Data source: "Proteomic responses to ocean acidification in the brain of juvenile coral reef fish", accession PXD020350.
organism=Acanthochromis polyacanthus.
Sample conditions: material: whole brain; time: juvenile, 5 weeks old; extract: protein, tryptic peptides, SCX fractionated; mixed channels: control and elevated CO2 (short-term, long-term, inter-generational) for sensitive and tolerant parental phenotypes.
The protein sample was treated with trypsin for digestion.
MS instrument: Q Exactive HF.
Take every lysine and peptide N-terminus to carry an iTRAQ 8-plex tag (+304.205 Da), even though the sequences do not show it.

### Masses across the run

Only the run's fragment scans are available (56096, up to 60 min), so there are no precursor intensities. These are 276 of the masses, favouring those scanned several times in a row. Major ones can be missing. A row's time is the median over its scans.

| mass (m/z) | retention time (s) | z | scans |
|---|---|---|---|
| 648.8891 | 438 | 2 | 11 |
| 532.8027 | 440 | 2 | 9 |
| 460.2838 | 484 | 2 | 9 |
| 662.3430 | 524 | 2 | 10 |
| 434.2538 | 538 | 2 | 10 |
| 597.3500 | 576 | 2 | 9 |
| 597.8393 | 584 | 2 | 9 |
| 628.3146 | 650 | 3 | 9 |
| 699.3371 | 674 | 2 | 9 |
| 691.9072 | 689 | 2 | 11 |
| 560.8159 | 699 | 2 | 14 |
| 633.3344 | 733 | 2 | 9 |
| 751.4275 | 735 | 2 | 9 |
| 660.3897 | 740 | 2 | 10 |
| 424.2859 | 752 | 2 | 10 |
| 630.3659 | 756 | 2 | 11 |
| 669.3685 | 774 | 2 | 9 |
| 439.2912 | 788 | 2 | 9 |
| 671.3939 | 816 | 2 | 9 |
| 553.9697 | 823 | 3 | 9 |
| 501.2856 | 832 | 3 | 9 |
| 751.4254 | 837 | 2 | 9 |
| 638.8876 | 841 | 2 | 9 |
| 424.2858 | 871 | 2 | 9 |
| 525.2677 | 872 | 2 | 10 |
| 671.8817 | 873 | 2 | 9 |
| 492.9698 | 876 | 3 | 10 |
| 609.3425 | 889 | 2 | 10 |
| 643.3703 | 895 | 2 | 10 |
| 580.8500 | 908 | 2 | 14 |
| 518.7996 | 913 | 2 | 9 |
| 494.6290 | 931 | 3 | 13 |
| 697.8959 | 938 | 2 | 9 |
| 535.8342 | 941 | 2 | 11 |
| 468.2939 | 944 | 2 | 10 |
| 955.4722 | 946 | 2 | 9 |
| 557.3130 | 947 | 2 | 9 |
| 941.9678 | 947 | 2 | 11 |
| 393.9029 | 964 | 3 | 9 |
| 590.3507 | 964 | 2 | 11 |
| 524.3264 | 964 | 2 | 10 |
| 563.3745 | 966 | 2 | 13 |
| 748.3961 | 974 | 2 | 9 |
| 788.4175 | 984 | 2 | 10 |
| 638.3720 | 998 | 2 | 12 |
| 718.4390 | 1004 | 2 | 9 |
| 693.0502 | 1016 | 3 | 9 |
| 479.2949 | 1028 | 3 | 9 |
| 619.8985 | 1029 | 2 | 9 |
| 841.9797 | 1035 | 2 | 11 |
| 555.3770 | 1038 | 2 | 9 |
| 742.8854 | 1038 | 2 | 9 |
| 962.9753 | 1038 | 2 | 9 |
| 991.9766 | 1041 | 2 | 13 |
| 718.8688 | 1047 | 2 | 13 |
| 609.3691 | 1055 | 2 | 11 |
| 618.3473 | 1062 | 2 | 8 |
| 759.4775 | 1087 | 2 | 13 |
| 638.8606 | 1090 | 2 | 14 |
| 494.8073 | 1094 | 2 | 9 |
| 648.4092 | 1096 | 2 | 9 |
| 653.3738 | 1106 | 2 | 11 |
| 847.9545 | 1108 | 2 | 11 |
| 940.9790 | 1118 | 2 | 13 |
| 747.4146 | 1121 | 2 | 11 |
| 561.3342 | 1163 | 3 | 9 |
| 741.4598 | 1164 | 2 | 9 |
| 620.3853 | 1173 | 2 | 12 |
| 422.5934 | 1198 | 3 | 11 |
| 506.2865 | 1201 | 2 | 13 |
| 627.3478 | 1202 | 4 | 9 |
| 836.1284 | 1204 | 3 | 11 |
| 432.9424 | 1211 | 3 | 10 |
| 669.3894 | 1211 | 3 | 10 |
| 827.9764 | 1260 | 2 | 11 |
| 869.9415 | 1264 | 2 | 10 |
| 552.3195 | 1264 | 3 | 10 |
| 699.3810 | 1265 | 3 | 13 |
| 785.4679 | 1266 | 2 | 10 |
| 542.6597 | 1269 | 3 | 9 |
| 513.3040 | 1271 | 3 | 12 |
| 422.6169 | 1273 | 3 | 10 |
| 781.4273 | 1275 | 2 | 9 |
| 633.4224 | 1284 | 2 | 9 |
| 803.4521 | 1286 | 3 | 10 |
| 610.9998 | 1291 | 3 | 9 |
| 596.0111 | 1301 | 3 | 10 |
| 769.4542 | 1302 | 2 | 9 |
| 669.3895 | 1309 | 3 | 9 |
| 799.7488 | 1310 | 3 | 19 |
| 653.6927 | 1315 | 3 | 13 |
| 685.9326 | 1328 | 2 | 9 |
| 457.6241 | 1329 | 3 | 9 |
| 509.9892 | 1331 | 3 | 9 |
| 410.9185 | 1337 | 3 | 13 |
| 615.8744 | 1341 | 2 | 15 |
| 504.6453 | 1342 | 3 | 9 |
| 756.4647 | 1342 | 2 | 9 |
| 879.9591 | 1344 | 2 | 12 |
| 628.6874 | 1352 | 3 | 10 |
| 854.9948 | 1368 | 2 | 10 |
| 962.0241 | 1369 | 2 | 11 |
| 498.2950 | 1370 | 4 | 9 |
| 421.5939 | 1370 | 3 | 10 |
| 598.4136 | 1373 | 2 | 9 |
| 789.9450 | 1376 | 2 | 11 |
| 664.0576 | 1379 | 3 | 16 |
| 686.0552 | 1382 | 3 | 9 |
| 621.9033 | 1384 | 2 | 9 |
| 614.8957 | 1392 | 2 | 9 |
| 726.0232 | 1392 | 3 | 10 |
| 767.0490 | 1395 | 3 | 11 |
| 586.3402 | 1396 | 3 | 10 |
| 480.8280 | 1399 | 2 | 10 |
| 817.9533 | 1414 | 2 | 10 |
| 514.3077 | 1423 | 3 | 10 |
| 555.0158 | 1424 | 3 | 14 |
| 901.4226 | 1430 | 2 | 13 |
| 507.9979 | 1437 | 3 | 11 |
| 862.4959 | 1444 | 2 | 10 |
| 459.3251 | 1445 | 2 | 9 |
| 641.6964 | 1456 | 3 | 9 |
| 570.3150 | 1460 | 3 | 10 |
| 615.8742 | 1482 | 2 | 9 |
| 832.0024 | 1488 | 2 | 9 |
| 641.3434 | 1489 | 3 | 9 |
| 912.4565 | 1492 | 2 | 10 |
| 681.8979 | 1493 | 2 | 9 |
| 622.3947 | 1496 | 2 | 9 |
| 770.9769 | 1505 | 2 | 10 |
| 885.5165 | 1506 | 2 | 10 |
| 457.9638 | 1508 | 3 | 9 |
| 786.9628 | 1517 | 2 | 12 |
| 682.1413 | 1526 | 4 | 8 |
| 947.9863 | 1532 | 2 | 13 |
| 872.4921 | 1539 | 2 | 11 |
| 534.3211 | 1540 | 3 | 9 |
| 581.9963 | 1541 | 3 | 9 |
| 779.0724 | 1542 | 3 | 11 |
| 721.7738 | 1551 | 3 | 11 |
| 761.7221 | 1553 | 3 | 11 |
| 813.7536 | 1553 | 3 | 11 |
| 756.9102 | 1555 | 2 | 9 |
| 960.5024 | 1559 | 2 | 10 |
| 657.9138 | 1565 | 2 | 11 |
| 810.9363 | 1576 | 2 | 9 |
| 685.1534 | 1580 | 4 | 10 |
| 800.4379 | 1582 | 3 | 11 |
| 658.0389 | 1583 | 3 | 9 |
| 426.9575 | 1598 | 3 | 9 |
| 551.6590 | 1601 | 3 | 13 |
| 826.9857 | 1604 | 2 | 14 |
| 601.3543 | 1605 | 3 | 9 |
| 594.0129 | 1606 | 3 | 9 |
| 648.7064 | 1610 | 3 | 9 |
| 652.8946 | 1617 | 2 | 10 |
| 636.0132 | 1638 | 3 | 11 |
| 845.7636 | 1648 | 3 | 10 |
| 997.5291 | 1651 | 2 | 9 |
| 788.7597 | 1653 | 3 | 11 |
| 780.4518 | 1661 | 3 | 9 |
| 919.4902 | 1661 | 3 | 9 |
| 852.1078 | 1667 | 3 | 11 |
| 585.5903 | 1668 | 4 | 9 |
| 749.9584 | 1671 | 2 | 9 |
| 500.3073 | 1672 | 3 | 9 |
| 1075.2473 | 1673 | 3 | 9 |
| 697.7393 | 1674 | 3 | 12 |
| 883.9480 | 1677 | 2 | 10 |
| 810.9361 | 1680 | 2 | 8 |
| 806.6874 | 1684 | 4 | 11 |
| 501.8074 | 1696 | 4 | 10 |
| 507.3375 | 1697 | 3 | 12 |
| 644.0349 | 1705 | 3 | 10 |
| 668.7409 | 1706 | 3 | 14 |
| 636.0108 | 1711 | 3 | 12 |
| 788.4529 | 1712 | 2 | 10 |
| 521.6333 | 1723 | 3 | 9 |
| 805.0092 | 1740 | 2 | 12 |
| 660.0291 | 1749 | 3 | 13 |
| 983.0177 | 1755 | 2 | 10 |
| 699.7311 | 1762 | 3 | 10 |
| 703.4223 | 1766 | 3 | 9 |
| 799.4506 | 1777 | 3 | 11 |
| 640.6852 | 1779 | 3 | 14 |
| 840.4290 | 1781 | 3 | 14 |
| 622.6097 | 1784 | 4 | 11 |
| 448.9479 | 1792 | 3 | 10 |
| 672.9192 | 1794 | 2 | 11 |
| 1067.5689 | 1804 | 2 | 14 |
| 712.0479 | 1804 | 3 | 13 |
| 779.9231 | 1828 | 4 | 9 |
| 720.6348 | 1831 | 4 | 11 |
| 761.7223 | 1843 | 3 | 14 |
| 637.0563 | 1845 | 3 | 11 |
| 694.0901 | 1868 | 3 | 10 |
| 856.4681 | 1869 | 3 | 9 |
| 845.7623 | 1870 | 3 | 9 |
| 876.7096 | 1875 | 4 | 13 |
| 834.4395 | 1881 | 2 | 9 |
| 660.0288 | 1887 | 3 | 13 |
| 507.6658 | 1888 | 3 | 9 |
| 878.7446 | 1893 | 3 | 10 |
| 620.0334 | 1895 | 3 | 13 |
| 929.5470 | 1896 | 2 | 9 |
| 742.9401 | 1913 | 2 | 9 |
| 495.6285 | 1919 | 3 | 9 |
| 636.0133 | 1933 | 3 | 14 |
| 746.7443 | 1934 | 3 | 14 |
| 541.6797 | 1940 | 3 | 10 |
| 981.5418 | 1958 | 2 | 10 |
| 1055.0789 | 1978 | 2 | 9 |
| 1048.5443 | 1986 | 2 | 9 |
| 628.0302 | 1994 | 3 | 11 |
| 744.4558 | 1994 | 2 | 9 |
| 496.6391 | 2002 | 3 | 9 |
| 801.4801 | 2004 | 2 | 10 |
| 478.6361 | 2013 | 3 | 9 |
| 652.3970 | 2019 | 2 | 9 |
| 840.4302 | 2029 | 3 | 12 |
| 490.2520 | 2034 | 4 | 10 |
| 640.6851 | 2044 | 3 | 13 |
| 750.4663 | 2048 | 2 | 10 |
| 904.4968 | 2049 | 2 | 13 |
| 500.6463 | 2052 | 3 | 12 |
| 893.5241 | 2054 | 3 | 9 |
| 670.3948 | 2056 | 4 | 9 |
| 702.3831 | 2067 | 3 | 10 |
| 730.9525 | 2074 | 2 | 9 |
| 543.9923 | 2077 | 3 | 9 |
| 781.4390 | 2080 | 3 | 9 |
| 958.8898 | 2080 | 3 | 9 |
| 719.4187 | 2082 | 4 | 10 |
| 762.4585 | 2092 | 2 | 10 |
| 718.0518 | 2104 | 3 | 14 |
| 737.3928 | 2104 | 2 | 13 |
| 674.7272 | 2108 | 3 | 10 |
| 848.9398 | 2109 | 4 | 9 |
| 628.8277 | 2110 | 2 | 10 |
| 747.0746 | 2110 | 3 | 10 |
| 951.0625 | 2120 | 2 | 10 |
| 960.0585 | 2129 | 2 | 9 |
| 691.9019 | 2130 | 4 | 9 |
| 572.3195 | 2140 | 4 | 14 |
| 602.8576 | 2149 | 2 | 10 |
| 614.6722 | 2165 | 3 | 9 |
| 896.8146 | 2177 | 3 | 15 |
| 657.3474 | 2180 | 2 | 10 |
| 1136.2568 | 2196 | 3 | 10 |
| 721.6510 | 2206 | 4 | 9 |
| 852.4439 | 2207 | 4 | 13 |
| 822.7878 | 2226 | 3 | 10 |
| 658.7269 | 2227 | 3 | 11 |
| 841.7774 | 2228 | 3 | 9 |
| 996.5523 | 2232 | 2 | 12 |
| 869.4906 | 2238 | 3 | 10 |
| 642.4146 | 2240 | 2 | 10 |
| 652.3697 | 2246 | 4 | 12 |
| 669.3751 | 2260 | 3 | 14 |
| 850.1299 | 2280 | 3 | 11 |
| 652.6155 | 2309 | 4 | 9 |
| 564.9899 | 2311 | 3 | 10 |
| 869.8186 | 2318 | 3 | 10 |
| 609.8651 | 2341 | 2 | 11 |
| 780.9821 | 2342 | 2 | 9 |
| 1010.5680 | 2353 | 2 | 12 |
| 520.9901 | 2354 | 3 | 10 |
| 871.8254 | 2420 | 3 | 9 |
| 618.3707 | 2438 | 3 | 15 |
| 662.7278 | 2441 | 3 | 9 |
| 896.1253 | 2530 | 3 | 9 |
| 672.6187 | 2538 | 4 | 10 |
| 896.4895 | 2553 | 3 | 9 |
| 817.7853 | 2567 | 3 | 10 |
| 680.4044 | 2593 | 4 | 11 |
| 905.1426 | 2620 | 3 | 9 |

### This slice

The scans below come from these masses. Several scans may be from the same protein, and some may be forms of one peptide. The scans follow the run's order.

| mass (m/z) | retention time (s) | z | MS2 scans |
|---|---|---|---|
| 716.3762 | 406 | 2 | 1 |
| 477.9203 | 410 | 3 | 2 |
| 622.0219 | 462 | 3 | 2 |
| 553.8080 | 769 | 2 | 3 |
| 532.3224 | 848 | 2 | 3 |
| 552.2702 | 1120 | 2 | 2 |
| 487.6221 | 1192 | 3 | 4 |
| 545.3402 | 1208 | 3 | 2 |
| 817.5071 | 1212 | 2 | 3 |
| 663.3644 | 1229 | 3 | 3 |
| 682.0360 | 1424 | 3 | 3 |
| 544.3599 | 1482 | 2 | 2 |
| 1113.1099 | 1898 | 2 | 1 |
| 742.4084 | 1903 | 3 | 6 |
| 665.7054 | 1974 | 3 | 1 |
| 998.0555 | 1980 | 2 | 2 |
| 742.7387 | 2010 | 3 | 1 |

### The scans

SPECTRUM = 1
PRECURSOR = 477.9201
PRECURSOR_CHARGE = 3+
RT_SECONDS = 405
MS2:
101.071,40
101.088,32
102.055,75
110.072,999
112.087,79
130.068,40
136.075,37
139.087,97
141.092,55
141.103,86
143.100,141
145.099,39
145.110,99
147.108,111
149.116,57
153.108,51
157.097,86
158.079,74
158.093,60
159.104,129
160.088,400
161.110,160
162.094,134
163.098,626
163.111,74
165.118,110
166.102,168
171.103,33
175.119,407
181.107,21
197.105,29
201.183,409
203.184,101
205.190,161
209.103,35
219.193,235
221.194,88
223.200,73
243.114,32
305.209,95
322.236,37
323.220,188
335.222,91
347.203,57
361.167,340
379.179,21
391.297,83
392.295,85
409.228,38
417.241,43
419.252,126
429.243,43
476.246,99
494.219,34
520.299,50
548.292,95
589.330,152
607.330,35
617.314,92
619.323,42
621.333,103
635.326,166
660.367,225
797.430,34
Matches:
* NESHAIETAR (very high)
Ion assignments: 102.055 imm. E, 110.072 imm. H, 112.087 imm. R-NH3, 158.093 y1-NH3, 175.119 y1, 347.203 y3, 419.252 b1, 476.246 y4, 520.299 a2, 548.292 b2, 589.330 y5, 607.330 a3, 617.314 b3-H2O, 635.326 b3, 660.367 y6, 797.430 y7

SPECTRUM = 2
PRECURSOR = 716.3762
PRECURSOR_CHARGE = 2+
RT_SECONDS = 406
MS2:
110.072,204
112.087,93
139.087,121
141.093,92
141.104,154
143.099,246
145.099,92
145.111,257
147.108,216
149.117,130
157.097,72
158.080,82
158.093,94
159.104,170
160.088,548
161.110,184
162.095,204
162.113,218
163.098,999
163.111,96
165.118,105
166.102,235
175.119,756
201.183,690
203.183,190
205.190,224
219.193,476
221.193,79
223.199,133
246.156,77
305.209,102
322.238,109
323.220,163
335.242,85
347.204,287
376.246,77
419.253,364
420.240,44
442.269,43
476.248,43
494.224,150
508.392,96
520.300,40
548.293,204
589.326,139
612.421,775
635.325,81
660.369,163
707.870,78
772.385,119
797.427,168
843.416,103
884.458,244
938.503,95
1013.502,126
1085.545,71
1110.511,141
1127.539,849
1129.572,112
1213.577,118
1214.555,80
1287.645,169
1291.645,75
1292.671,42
Same neutral mass as scan 1, at another charge and at about the same time. Shared peaks include that scan's b2, b3, y1, y3, y4, y5, y6 and y7.
Matches:
* NESHAIETAR (very high)
Ion assignments: 110.072 imm. H, 112.087 imm. R-NH3, 158.093 y1-NH3, 175.119 y1, 246.156 y2, 347.204 y3, 419.253 b1, 476.248 y4, 520.300 a2, 548.293 b2, 589.326 y5, 635.325 b3, 660.369 y6, 707.870 parent-NH3(2+), 772.385 b4, 797.427 y7, 843.416 b5, 884.458 y8, 938.503 b6-H2O, 1013.502 y9, 1085.545 b7

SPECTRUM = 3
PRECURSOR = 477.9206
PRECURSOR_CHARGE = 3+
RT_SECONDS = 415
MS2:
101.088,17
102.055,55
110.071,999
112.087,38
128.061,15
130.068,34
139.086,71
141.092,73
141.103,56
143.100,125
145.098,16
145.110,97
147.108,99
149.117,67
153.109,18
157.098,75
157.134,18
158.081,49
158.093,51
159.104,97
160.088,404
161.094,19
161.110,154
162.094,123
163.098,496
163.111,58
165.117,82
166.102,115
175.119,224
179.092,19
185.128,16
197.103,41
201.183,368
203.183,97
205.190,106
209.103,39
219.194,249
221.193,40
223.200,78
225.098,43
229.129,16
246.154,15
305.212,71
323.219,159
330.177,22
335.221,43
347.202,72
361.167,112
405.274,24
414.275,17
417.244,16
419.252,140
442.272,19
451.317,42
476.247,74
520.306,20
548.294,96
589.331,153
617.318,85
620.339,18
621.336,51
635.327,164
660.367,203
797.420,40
The same precursor as scan 1 and at about the same time. The peaks in common include scan 1's b2, b3, y1, y3, y4, y5, y6 and y7.
Matches:
* NESHAIETAR (very high)
Ion assignments: 102.055 imm. E, 110.071 imm. H, 112.087 imm. R-NH3, 158.093 y1-NH3, 175.119 y1, 229.129 y2-NH3, 246.154 y2, 305.212 tag ion, 330.177 y3-NH3, 347.202 y3, 419.252 b1, 476.247 y4, 520.306 a2, 548.294 b2, 589.331 y5, 617.318 b3-H2O, 635.327 b3, 660.367 y6, 797.420 y7

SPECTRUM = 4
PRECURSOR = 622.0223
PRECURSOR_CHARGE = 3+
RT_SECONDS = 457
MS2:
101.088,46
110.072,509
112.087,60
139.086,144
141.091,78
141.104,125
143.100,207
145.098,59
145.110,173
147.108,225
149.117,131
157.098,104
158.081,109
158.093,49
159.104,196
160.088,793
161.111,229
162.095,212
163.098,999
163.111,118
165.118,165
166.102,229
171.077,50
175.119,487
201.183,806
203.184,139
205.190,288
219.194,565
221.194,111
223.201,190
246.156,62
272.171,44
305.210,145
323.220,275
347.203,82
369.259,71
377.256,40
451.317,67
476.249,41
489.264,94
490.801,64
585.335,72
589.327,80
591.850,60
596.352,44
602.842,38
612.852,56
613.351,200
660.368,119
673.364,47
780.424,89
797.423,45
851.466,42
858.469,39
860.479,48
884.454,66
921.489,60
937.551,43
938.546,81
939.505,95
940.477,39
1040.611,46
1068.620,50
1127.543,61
Relative to scan 3, this peptide measures about 432.31 Da heavier. Shared peaks include that scan's y1, y2, y3, y4, y5, y6 and y7.
Matches:
* KNESHAIETAR (very high)
Ion assignments: 110.072 imm. H, 112.087 imm. R-NH3, 158.093 y1-NH3, 175.119 y1, 246.156 y2, 305.210 tag ion, 347.203 y3, 369.259 b1(2+), 476.249 y4, 490.801 b3(2+), 589.327 y5, 602.842 b5(2+), 660.368 y6, 797.423 y7, 884.454 y8, 1127.543 y10

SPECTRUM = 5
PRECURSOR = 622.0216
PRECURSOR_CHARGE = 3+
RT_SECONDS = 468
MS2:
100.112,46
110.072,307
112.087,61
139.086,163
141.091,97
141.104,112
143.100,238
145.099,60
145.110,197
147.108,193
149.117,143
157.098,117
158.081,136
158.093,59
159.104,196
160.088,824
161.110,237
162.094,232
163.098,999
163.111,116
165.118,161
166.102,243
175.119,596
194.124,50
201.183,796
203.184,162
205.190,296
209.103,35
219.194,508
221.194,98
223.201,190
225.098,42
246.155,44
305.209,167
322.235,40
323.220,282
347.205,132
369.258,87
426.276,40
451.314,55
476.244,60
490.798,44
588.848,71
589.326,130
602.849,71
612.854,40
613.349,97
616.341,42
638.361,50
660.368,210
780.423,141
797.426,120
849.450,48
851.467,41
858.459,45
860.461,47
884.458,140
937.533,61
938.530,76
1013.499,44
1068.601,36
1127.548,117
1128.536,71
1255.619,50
Same precursor as scan 4 and at about the same time. The peaks in common include scan 4's y2, y3, y4, y5, y6, y7, y8 and y10.
Matches:
* KNESHAIETAR (very high)
Ion assignments: 110.072 imm. H, 112.087 imm. R-NH3, 158.093 y1-NH3, 175.119 y1, 246.155 y2, 347.205 y3, 369.258 b1(2+), 426.276 b2(2+), 476.244 y4, 490.798 b3(2+), 589.326 y5, 602.849 b5(2+), 616.341 parent-NH3(3+), 638.361 b6(2+), 660.368 y6, 797.426 y7, 884.458 y8, 1013.499 y9, 1127.548 y10

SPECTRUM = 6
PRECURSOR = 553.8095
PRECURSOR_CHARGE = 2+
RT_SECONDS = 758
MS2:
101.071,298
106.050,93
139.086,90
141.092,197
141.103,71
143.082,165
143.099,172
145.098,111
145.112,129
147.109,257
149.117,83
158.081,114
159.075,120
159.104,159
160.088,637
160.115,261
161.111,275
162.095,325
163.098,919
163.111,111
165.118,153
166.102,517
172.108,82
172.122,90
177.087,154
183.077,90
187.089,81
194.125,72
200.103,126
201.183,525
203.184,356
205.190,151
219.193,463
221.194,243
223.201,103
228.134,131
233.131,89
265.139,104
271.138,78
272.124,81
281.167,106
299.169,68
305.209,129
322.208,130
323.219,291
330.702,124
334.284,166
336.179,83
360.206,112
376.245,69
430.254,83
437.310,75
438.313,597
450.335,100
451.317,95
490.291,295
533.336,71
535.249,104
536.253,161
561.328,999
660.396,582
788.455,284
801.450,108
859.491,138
Matches:
* GQAVQAAAS (very high)
Ion assignments: 101.071 imm. Q, 106.050 y1, 159.075 y2-H2O, 177.087 y2, 271.138 int. QAA, 299.169 int. QAV, 305.209 tag ion, 490.291 b2, 533.336 a3, 561.328 b3, 660.396 b4, 788.455 b5, 859.491 b6

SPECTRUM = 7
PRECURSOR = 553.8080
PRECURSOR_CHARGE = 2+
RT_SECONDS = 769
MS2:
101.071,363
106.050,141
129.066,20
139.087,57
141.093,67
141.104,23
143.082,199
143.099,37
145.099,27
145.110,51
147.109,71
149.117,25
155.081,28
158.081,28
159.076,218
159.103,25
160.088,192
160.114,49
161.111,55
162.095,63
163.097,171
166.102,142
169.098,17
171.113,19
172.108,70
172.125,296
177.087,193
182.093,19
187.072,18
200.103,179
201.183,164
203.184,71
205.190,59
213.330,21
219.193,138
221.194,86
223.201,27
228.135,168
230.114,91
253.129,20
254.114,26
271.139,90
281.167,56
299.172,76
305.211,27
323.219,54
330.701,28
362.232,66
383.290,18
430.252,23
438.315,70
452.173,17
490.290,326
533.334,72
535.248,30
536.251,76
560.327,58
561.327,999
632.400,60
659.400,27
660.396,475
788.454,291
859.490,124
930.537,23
The same precursor as scan 6 and at about the same time. Shared peaks include that scan's b2, b3, b4, b5, b6, y1 and y2.
Matches:
* GQAVQAAAS (very high)
Ion assignments: 101.071 imm. Q, 106.050 y1, 143.082 int. AA, 159.076 y2-H2O, 171.113 int. AV, 172.108 int. QA-CO, 177.087 y2, 200.103 int. QA, 228.135 int. VQ, 230.114 y3-H2O, 271.139 int. QAA, 299.172 int. QAV, 305.211 tag ion, 362.232 b1, 490.290 b2, 533.334 a3, 561.327 b3, 632.400 a4, 660.396 b4, 788.454 b5, 859.490 b6

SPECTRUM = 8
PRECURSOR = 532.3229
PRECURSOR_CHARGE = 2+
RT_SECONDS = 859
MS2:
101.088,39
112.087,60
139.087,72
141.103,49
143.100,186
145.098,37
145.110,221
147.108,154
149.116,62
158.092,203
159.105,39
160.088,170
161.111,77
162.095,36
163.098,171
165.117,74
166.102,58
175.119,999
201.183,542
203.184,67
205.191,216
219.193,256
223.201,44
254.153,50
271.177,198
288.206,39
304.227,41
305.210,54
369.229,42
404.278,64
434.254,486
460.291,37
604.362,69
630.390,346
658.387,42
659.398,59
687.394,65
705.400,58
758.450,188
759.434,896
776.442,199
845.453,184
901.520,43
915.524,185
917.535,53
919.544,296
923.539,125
Matches:
* EVATAIR (high)
Ion assignments: 112.087 imm. R-NH3, 158.092 y1-NH3, 175.119 y1, 271.177 y2-NH3, 288.206 y2, 305.210 tag ion, 434.254 b1, 460.291 y4, 604.362 b3, 630.390 y6, 687.394 b4-H2O, 705.400 b4, 758.450 b5-H2O, 776.442 b5

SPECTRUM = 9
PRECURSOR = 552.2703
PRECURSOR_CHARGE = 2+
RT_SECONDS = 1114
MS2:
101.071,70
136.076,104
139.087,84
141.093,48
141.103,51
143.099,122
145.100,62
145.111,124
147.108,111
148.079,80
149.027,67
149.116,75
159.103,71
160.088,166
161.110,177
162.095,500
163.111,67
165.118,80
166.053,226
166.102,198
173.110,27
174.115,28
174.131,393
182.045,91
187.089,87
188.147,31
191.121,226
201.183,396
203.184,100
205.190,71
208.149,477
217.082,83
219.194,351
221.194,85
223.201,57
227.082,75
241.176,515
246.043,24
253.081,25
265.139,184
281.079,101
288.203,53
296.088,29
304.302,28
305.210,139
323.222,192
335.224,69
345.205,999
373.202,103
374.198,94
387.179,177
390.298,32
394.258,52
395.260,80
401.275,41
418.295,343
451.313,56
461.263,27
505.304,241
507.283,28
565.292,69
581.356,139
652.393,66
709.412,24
Matches:
* LYAGNDM[Oxidation] (high)
Ion assignments: 136.076 imm. Y, 166.053 y1, 217.082 y2-CH4SO, 281.079 y2, 305.210 tag ion, 390.298 a1, 418.295 b1, 581.356 b2, 652.393 b3, 709.412 b4

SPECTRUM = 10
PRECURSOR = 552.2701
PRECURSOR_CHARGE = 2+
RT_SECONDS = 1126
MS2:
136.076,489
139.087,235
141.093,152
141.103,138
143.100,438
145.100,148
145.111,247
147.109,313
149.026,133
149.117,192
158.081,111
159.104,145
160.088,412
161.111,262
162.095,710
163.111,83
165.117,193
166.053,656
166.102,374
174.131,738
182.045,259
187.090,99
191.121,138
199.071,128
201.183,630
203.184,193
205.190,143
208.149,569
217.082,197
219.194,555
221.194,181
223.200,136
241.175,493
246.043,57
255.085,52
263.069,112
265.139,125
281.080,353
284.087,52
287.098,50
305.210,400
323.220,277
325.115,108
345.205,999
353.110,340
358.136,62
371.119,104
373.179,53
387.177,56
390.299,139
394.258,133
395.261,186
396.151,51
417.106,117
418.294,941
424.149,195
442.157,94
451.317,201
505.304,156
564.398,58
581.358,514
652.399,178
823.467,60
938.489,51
The same precursor as scan 9 and at about the same time. Recurring here: that scan's b1, b2, b3, y1 and y2.
Matches:
* LYAGNDM[Oxidation] (very high)
Ion assignments: 136.076 imm. Y, 166.053 y1, 217.082 y2-CH4SO, 263.069 y2-H2O, 281.080 y2, 287.098 int. GND, 305.210 tag ion, 358.136 int. AGND, 390.299 a1, 418.294 b1, 581.358 b2, 652.399 b3, 823.467 b5, 938.489 b6

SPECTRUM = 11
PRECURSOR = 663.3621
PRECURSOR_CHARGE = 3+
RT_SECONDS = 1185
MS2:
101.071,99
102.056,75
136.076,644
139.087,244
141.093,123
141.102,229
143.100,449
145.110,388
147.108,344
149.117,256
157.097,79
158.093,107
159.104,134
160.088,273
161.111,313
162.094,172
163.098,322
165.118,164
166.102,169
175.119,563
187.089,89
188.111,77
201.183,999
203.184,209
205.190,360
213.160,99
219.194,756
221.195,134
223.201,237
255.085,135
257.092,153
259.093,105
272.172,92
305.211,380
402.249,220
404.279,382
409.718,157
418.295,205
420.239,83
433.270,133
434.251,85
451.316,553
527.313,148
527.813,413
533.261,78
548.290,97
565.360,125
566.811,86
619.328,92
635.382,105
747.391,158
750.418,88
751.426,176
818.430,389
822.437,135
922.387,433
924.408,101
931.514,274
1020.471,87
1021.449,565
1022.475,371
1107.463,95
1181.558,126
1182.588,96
Matches: not identified

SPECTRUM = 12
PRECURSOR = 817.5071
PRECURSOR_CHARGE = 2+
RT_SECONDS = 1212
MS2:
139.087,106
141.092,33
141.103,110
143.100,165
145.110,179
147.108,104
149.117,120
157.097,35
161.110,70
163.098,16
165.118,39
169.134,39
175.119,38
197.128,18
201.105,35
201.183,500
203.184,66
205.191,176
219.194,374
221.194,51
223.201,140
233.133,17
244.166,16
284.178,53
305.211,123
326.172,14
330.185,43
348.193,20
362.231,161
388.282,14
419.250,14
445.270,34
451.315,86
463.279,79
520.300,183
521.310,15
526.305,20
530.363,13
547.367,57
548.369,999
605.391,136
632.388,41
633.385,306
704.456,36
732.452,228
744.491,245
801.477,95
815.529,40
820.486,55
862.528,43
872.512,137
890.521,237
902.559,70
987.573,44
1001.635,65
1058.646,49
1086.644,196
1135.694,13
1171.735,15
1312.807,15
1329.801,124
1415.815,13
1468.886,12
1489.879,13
Matches:
* GTGIVSAPVPK (very high)
Ion assignments: 169.134 int. PV-CO, 197.128 int. PV, 305.211 tag ion, 362.231 b1, 445.270 b2-H2O, 451.315 y1, 463.279 b2, 520.300 b3, 548.369 y2, 605.391 a4, 633.385 b4, 704.456 a5, 732.452 b5, 744.491 y4, 801.477 b6-H2O, 815.529 y5, 862.528 a7, 872.512 b7-H2O, 890.521 b7, 902.559 y6, 987.573 b8, 1001.635 y7, 1058.646 a9, 1086.644 b9, 1171.735 y9

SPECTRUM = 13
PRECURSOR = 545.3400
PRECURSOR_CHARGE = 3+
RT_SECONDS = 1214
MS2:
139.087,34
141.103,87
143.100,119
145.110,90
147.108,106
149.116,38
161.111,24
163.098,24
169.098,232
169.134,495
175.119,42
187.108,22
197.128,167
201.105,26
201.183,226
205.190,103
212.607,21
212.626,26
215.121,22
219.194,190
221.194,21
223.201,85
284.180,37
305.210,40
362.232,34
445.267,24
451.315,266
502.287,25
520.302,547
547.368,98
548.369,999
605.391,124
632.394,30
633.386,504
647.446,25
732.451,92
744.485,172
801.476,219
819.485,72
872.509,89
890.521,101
Same neutral mass as scan 12, in a different charge state and at about the same time. Recurring here: that scan's b1, b3, b4, b5, b7, y1, y2 and y4.
Matches:
* GTGIVSAPVPK (very high)
Ion assignments: 141.103 int. AP-CO, 169.098 int. AP, 169.134 int. PV-CO, 187.108 int. VS, 197.128 int. PV, 305.210 tag ion, 362.232 b1, 445.267 b2-H2O, 451.315 y1, 502.287 b3-H2O, 520.302 b3, 548.369 y2, 605.391 a4, 633.386 b4, 732.451 b5, 744.485 y4, 801.476 b6-H2O, 819.485 b6, 872.509 b7-H2O, 890.521 b7

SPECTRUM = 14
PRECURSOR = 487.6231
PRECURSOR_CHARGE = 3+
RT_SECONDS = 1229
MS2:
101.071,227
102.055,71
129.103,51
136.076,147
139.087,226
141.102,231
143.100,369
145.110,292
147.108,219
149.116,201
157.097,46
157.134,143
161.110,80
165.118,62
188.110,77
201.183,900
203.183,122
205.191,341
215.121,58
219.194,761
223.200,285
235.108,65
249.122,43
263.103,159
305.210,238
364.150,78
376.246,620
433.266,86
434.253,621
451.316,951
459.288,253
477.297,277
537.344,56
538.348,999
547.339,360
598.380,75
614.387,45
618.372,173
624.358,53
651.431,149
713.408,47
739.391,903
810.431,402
Matches:
* ATFDAISK (very high)
Ion assignments: 305.210 tag ion, 364.150 int. TFD, 376.246 b1, 451.316 y1, 459.288 b2-H2O, 477.297 b2, 538.348 y2, 624.358 b3, 651.431 y3, 739.391 b4, 810.431 b5

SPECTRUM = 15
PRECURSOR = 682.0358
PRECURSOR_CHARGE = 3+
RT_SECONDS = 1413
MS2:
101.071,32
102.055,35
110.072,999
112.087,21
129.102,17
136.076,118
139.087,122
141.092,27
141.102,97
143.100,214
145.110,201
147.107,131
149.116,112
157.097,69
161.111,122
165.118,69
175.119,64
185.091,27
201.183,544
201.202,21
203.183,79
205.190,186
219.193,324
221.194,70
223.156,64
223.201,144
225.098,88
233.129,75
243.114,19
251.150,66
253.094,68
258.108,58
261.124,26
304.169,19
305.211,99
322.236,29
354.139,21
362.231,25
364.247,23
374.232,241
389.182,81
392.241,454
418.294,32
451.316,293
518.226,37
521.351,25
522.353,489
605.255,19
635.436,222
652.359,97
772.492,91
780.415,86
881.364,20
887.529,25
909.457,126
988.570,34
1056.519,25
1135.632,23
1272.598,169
Matches:
* SPYQEFTDHLAK (very high)
Ion assignments: 101.071 imm. Q, 102.055 imm. E, 110.072 imm. H, 136.076 imm. Y, 223.156 int. HL-CO, 225.098 int. DH-CO, 233.129 int. PY-CO, 251.150 int. HL, 253.094 int. DH, 258.108 int. QE, 261.124 int. PY, 305.211 tag ion, 354.139 int. TDH, 364.247 a1, 389.182 int. PYQ, 392.241 b1, 451.316 y1, 522.353 y2, 635.436 y3, 652.359 b3, 772.492 y4, 780.415 b4, 887.529 y5, 909.457 b5, 988.570 y6, 1056.519 b6, 1135.632 y7, 1272.598 b8

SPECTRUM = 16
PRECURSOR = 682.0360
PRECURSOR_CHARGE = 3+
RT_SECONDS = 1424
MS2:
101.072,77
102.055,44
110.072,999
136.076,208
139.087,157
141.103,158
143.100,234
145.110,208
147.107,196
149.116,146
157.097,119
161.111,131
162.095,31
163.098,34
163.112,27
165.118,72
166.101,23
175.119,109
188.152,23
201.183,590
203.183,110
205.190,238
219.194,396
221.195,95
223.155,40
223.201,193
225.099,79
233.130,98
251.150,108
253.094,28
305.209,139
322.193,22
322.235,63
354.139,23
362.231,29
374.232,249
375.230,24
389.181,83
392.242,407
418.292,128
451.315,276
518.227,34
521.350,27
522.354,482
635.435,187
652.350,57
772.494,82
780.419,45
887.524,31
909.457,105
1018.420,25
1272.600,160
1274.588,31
Same precursor as scan 15 and at about the same time. Recurring here: scan 15's b4, b5, b8, y1, y2, y3, y4 and y5.
Matches:
* SPYQEFTDHLAK (very high)
Ion assignments: 101.072 imm. Q, 102.055 imm. E, 110.072 imm. H, 136.076 imm. Y, 305.209 tag ion, 354.139 int. TDH, 389.181 int. PYQ, 392.242 b1, 451.315 y1, 522.354 y2, 635.435 y3, 652.350 b3, 772.494 y4, 780.419 b4, 887.524 y5, 909.457 b5, 1272.600 b8

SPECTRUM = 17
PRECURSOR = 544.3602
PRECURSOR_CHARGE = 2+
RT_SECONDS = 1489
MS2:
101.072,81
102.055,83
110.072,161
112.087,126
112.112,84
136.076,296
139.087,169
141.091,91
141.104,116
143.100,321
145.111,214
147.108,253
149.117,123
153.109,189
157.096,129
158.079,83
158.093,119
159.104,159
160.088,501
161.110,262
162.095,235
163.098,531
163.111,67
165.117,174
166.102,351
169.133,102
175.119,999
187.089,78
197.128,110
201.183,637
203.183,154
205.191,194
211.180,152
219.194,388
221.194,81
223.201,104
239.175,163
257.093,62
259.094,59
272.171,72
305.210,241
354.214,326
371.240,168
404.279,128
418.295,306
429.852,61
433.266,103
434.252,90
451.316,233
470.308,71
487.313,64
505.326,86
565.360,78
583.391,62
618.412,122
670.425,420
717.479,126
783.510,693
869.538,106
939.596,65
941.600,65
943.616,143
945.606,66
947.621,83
Matches:
* LSIVPVR (very high)
Ion assignments: 112.087 imm. R-NH3, 158.093 y1-NH3, 175.119 y1, 305.210 tag ion, 354.214 y3-NH3, 371.240 y3, 418.295 b1, 470.308 y4, 487.313 b2-H2O, 505.326 b2, 583.391 y5, 618.412 b3, 670.425 y6, 717.479 b4

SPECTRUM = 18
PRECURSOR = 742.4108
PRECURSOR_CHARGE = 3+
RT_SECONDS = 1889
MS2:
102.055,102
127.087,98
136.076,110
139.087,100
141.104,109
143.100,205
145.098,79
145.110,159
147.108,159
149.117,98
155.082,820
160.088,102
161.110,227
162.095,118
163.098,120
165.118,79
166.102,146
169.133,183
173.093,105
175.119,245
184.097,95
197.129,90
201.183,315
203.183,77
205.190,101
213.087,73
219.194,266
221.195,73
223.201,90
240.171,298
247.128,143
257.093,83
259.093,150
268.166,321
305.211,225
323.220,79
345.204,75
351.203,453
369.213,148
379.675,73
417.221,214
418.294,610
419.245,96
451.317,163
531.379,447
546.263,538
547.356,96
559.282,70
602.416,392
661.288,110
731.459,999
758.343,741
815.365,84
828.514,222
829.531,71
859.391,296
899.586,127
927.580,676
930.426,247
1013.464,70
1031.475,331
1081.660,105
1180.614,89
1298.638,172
Matches:
* LLAEPVPGITATPDEGNAR (high)
Ion assignments: 102.055 imm. E, 127.087 int. PG-CO, 145.098 int. TA-CO, 155.082 int. PG, 169.133 int. PV-CO, 173.093 int. TA, 175.119 y1, 197.129 int. PV, 213.087 int. PD, 268.166 int. PGI, 305.211 tag ion, 351.203 int. PVPG, 369.213 int. PGIT, 379.675 y7(2+), 417.221 y4, 418.294 b1, 531.379 b2, 546.263 y5, 602.416 b3, 661.288 y6, 731.459 b4, 758.343 y7, 828.514 b5, 859.391 y8, 899.586 a6, 927.580 b6, 930.426 y9, 1013.464 y10-H2O, 1031.475 y10, 1081.660 b8, 1298.638 y13

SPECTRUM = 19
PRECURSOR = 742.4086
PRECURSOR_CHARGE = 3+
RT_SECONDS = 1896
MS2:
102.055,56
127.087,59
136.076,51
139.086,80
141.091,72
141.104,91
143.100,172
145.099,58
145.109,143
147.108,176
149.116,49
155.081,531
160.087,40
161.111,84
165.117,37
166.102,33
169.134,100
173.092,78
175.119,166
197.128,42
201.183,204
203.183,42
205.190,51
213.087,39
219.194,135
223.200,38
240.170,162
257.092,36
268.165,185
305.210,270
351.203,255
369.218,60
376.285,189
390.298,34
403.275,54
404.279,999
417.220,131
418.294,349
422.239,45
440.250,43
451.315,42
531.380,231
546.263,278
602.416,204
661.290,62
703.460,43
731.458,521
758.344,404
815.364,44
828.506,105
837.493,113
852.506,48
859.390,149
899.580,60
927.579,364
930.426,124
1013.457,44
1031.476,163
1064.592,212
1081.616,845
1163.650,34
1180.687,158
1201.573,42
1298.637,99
The same precursor as scan 18 and at about the same time. The peaks in common include scan 18's y4, y5, y6, y7, y8, y9, y10 and y13.
Matches:
* LLAEPVPGITATPDEGNAR (very high)
Ion assignments: 102.055 imm. E, 175.119 y1, 268.165 int. PGI, 305.210 tag ion, 351.203 int. PVPG, 390.298 a1, 417.220 y4, 418.294 b1, 440.250 int. PGITA, 531.380 b2, 546.263 y5, 602.416 b3, 661.290 y6, 703.460 a4, 731.458 b4, 758.344 y7, 828.506 b5, 859.390 y8, 899.580 a6, 927.579 b6, 930.426 y9, 1013.457 y10-H2O, 1031.476 y10, 1201.573 y12, 1298.637 y13

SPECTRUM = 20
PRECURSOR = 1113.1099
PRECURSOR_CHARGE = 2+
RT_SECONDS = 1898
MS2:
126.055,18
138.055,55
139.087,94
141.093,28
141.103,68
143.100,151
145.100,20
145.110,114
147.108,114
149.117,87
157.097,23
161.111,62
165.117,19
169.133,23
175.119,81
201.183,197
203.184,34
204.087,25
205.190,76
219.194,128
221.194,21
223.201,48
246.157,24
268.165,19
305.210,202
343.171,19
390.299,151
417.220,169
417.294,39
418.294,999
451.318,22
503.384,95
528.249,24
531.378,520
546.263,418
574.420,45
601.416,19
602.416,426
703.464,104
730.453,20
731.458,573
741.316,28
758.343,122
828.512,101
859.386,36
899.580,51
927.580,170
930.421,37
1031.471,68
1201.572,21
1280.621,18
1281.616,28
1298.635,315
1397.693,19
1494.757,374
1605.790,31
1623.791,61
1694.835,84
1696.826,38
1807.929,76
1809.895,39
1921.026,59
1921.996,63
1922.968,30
Same neutral mass as scan 19, at another charge and at about the same time. Recurring here: that scan's y4, y5, y7, y8, y9, y10, y12 and y13.
Matches:
* LLAEPVPGITATPDEGNAR (very high)
Ion assignments: 175.119 y1, 246.157 y2, 268.165 int. PGI, 305.210 tag ion, 343.171 y3-NH3, 390.299 a1, 417.220 y4, 418.294 b1, 503.384 a2, 528.249 y5-H2O, 531.378 b2, 546.263 y5, 574.420 a3, 602.416 b3, 703.464 a4, 731.458 b4, 741.316 y7-NH3, 758.343 y7, 828.512 b5, 859.386 y8, 899.580 a6, 927.580 b6, 930.421 y9, 1031.471 y10, 1201.572 y12, 1280.621 y13-H2O, 1281.616 y13-NH3, 1298.635 y13, 1397.693 y14, 1494.757 y15, 1605.790 y16-H2O, 1623.791 y16, 1694.835 y17, 1807.929 y18

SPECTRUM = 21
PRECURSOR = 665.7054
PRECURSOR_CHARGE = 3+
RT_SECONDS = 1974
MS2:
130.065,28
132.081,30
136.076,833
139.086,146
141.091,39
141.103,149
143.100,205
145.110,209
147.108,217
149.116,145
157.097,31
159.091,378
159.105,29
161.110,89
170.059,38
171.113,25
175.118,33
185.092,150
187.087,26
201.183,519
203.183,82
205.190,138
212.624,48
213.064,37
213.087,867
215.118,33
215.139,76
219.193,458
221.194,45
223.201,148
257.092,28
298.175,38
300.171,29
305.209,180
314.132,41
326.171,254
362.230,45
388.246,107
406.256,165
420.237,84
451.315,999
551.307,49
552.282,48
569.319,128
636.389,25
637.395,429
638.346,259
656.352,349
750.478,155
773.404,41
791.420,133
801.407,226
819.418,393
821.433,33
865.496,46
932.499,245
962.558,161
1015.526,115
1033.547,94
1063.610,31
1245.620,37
Matches:
* TYSYLTPDLWK (very high)
Ion assignments: 136.076 imm. Y, 159.091 imm. W, 185.092 int. PD-CO, 213.087 int. PD, 215.139 int. LT, 300.171 int. LW, 305.209 tag ion, 314.132 int. TPD, 326.171 int. PDL, 406.256 b1, 451.315 y1, 551.307 b2-H2O, 569.319 b2, 637.395 y2, 638.346 b3-H2O, 656.352 b3, 750.478 y3, 791.420 a4, 801.407 b4-H2O, 819.418 b4, 865.496 y4, 932.499 b5, 962.558 y5, 1015.526 b6-H2O, 1033.547 b6, 1063.610 y6, 1245.620 b8

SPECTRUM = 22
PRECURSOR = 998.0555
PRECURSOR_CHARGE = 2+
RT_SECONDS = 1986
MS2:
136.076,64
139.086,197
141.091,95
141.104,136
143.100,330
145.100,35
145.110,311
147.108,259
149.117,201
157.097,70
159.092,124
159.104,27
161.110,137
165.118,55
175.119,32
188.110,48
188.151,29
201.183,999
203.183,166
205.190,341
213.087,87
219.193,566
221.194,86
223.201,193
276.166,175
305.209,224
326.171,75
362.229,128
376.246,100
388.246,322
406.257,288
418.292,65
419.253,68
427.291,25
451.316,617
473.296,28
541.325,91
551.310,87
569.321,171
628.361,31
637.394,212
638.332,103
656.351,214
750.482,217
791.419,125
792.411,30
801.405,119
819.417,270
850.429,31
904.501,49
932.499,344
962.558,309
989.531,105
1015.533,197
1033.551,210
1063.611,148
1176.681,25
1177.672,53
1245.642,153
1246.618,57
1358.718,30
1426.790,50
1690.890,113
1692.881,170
The same neutral mass as scan 21, in a different charge state and at about the same time. The peaks in common include that scan's b5, b6, b8, y1, y2, y3, y5 and y6.
Matches:
* TYSYLTPDLWK (very high)
Ion assignments: 136.076 imm. Y, 159.092 imm. W, 305.209 tag ion, 326.171 int. PDL, 406.257 b1, 451.316 y1, 541.325 a2, 551.310 b2-H2O, 569.321 b2, 628.361 a3, 637.394 y2, 656.351 b3, 750.482 y3, 791.419 a4, 801.405 b4-H2O, 819.417 b4, 904.501 a5, 932.499 b5, 962.558 y5, 989.531 parent-NH3(2+), 1015.533 b6-H2O, 1033.551 b6, 1063.611 y6, 1176.681 y7, 1245.642 b8, 1358.718 b9, 1426.790 y9

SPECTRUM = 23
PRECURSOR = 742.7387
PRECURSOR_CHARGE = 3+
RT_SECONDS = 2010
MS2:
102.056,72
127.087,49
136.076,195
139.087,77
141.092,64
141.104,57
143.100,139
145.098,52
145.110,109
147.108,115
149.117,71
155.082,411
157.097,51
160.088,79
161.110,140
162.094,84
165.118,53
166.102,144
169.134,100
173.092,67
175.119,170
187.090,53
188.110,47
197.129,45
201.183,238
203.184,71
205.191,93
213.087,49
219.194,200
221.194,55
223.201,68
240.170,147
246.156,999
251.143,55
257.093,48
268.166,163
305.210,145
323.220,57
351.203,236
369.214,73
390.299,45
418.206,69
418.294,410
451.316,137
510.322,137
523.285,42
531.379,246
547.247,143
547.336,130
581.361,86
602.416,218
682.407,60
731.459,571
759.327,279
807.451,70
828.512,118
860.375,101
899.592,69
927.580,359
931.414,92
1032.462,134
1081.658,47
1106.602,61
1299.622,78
Against scan 18, this peptide measures about 0.98 Da heavier. The peaks in common include scan 18's b1, b2, b3, b4, b5, b6, b8 and y1. Moved by the same mass: that scan's y4 to 418.206, y5 to 547.247, y7 to 759.327, y8 to 860.375, y9 to 931.414.
Matches:
* LLAEPVPGITATPDEGN[Deamidated]AR (very high)
Ion assignments: 102.056 imm. E, 127.087 int. PG-CO, 145.098 int. TA-CO, 155.082 int. PG, 169.134 int. PV-CO, 173.092 int. TA, 175.119 y1, 197.129 int. PV, 213.087 int. PD, 246.156 y2, 268.166 int. PGI, 351.203 int. PVPG, 369.214 int. PGIT, 390.299 a1, 418.206 y4, 418.294 b1, 531.379 b2, 547.247 y5, 602.416 b3, 731.459 b4, 759.327 y7, 828.512 b5, 860.375 y8, 899.592 a6, 927.580 b6, 931.414 y9, 1032.462 y10, 1081.658 b8, 1299.622 y13

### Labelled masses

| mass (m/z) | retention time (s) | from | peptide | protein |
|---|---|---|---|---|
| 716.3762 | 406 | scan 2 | NESHAIETAR | Ubiquitin-conjugating enzyme E2 N-like (A0A3Q1F3Q2) |
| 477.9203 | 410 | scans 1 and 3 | NESHAIETAR | Ubiquitin-conjugating enzyme E2 N-like (A0A3Q1F3Q2) |
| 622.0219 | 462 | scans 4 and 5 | KNESHAIETAR | Ubiquitin-conjugating enzyme E2 N-like (A0A3Q1F3Q2) |
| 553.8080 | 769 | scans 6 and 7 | GQAVQAAAS | Small ribosomal subunit protein uS5 (A0A3Q1GQI4) |
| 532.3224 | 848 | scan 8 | EVATAIR | Small ribosomal subunit protein uS5 (A0A3Q1GQI4) |
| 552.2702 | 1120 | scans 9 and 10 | LYAGNDM[Oxidation] | Ubiquitin-conjugating enzyme E2 N-like (A0A3Q1F3Q2) |
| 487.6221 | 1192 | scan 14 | ATFDAISK | Small ribosomal subunit protein uS5 (A0A3Q1GQI4) |
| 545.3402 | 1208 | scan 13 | GTGIVSAPVPK | Small ribosomal subunit protein uS5 (A0A3Q1GQI4) |
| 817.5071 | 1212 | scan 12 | GTGIVSAPVPK | Small ribosomal subunit protein uS5 (A0A3Q1GQI4) |
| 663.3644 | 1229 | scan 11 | unassigned | - |
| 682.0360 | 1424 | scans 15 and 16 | SPYQEFTDHLAK | Small ribosomal subunit protein uS5 (A0A3Q1GQI4) |
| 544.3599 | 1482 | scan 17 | LSIVPVR | Small ribosomal subunit protein uS5 (A0A3Q1GQI4) |
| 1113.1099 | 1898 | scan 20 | LLAEPVPGITATPDEGNAR | Ubiquitin-conjugating enzyme E2 N-like (A0A3Q1F3Q2) |
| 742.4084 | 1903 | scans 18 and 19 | LLAEPVPGITATPDEGNAR | Ubiquitin-conjugating enzyme E2 N-like (A0A3Q1F3Q2) |
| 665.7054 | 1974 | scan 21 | TYSYLTPDLWK | Small ribosomal subunit protein uS5 (A0A3Q1GQI4) |
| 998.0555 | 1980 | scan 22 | TYSYLTPDLWK | Small ribosomal subunit protein uS5 (A0A3Q1GQI4) |
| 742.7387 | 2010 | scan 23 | LLAEPVPGITATPDEGN[Deamidated]AR | Ubiquitin-conjugating enzyme E2 N-like (A0A3Q1F3Q2) |

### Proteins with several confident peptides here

- Scans 1, 2, 3, 4, 5, 9, 10, 18, 19, 20 and 23: 4 peptides of Ubiquitin-conjugating enzyme E2 N-like (A0A3Q1F3Q2). These scans cover residues 15-33, 131-141 and 146-152 of its 152 residues.
- Scans 6, 7, 8, 12, 13, 14, 15, 16, 17, 21 and 22: 7 peptides of Small ribosomal subunit protein uS5 (A0A3Q1GQI4). These scans cover residues 132-138, 146-152, 187-197, 225-243, 250-261 and 271-279 of its 279 residues.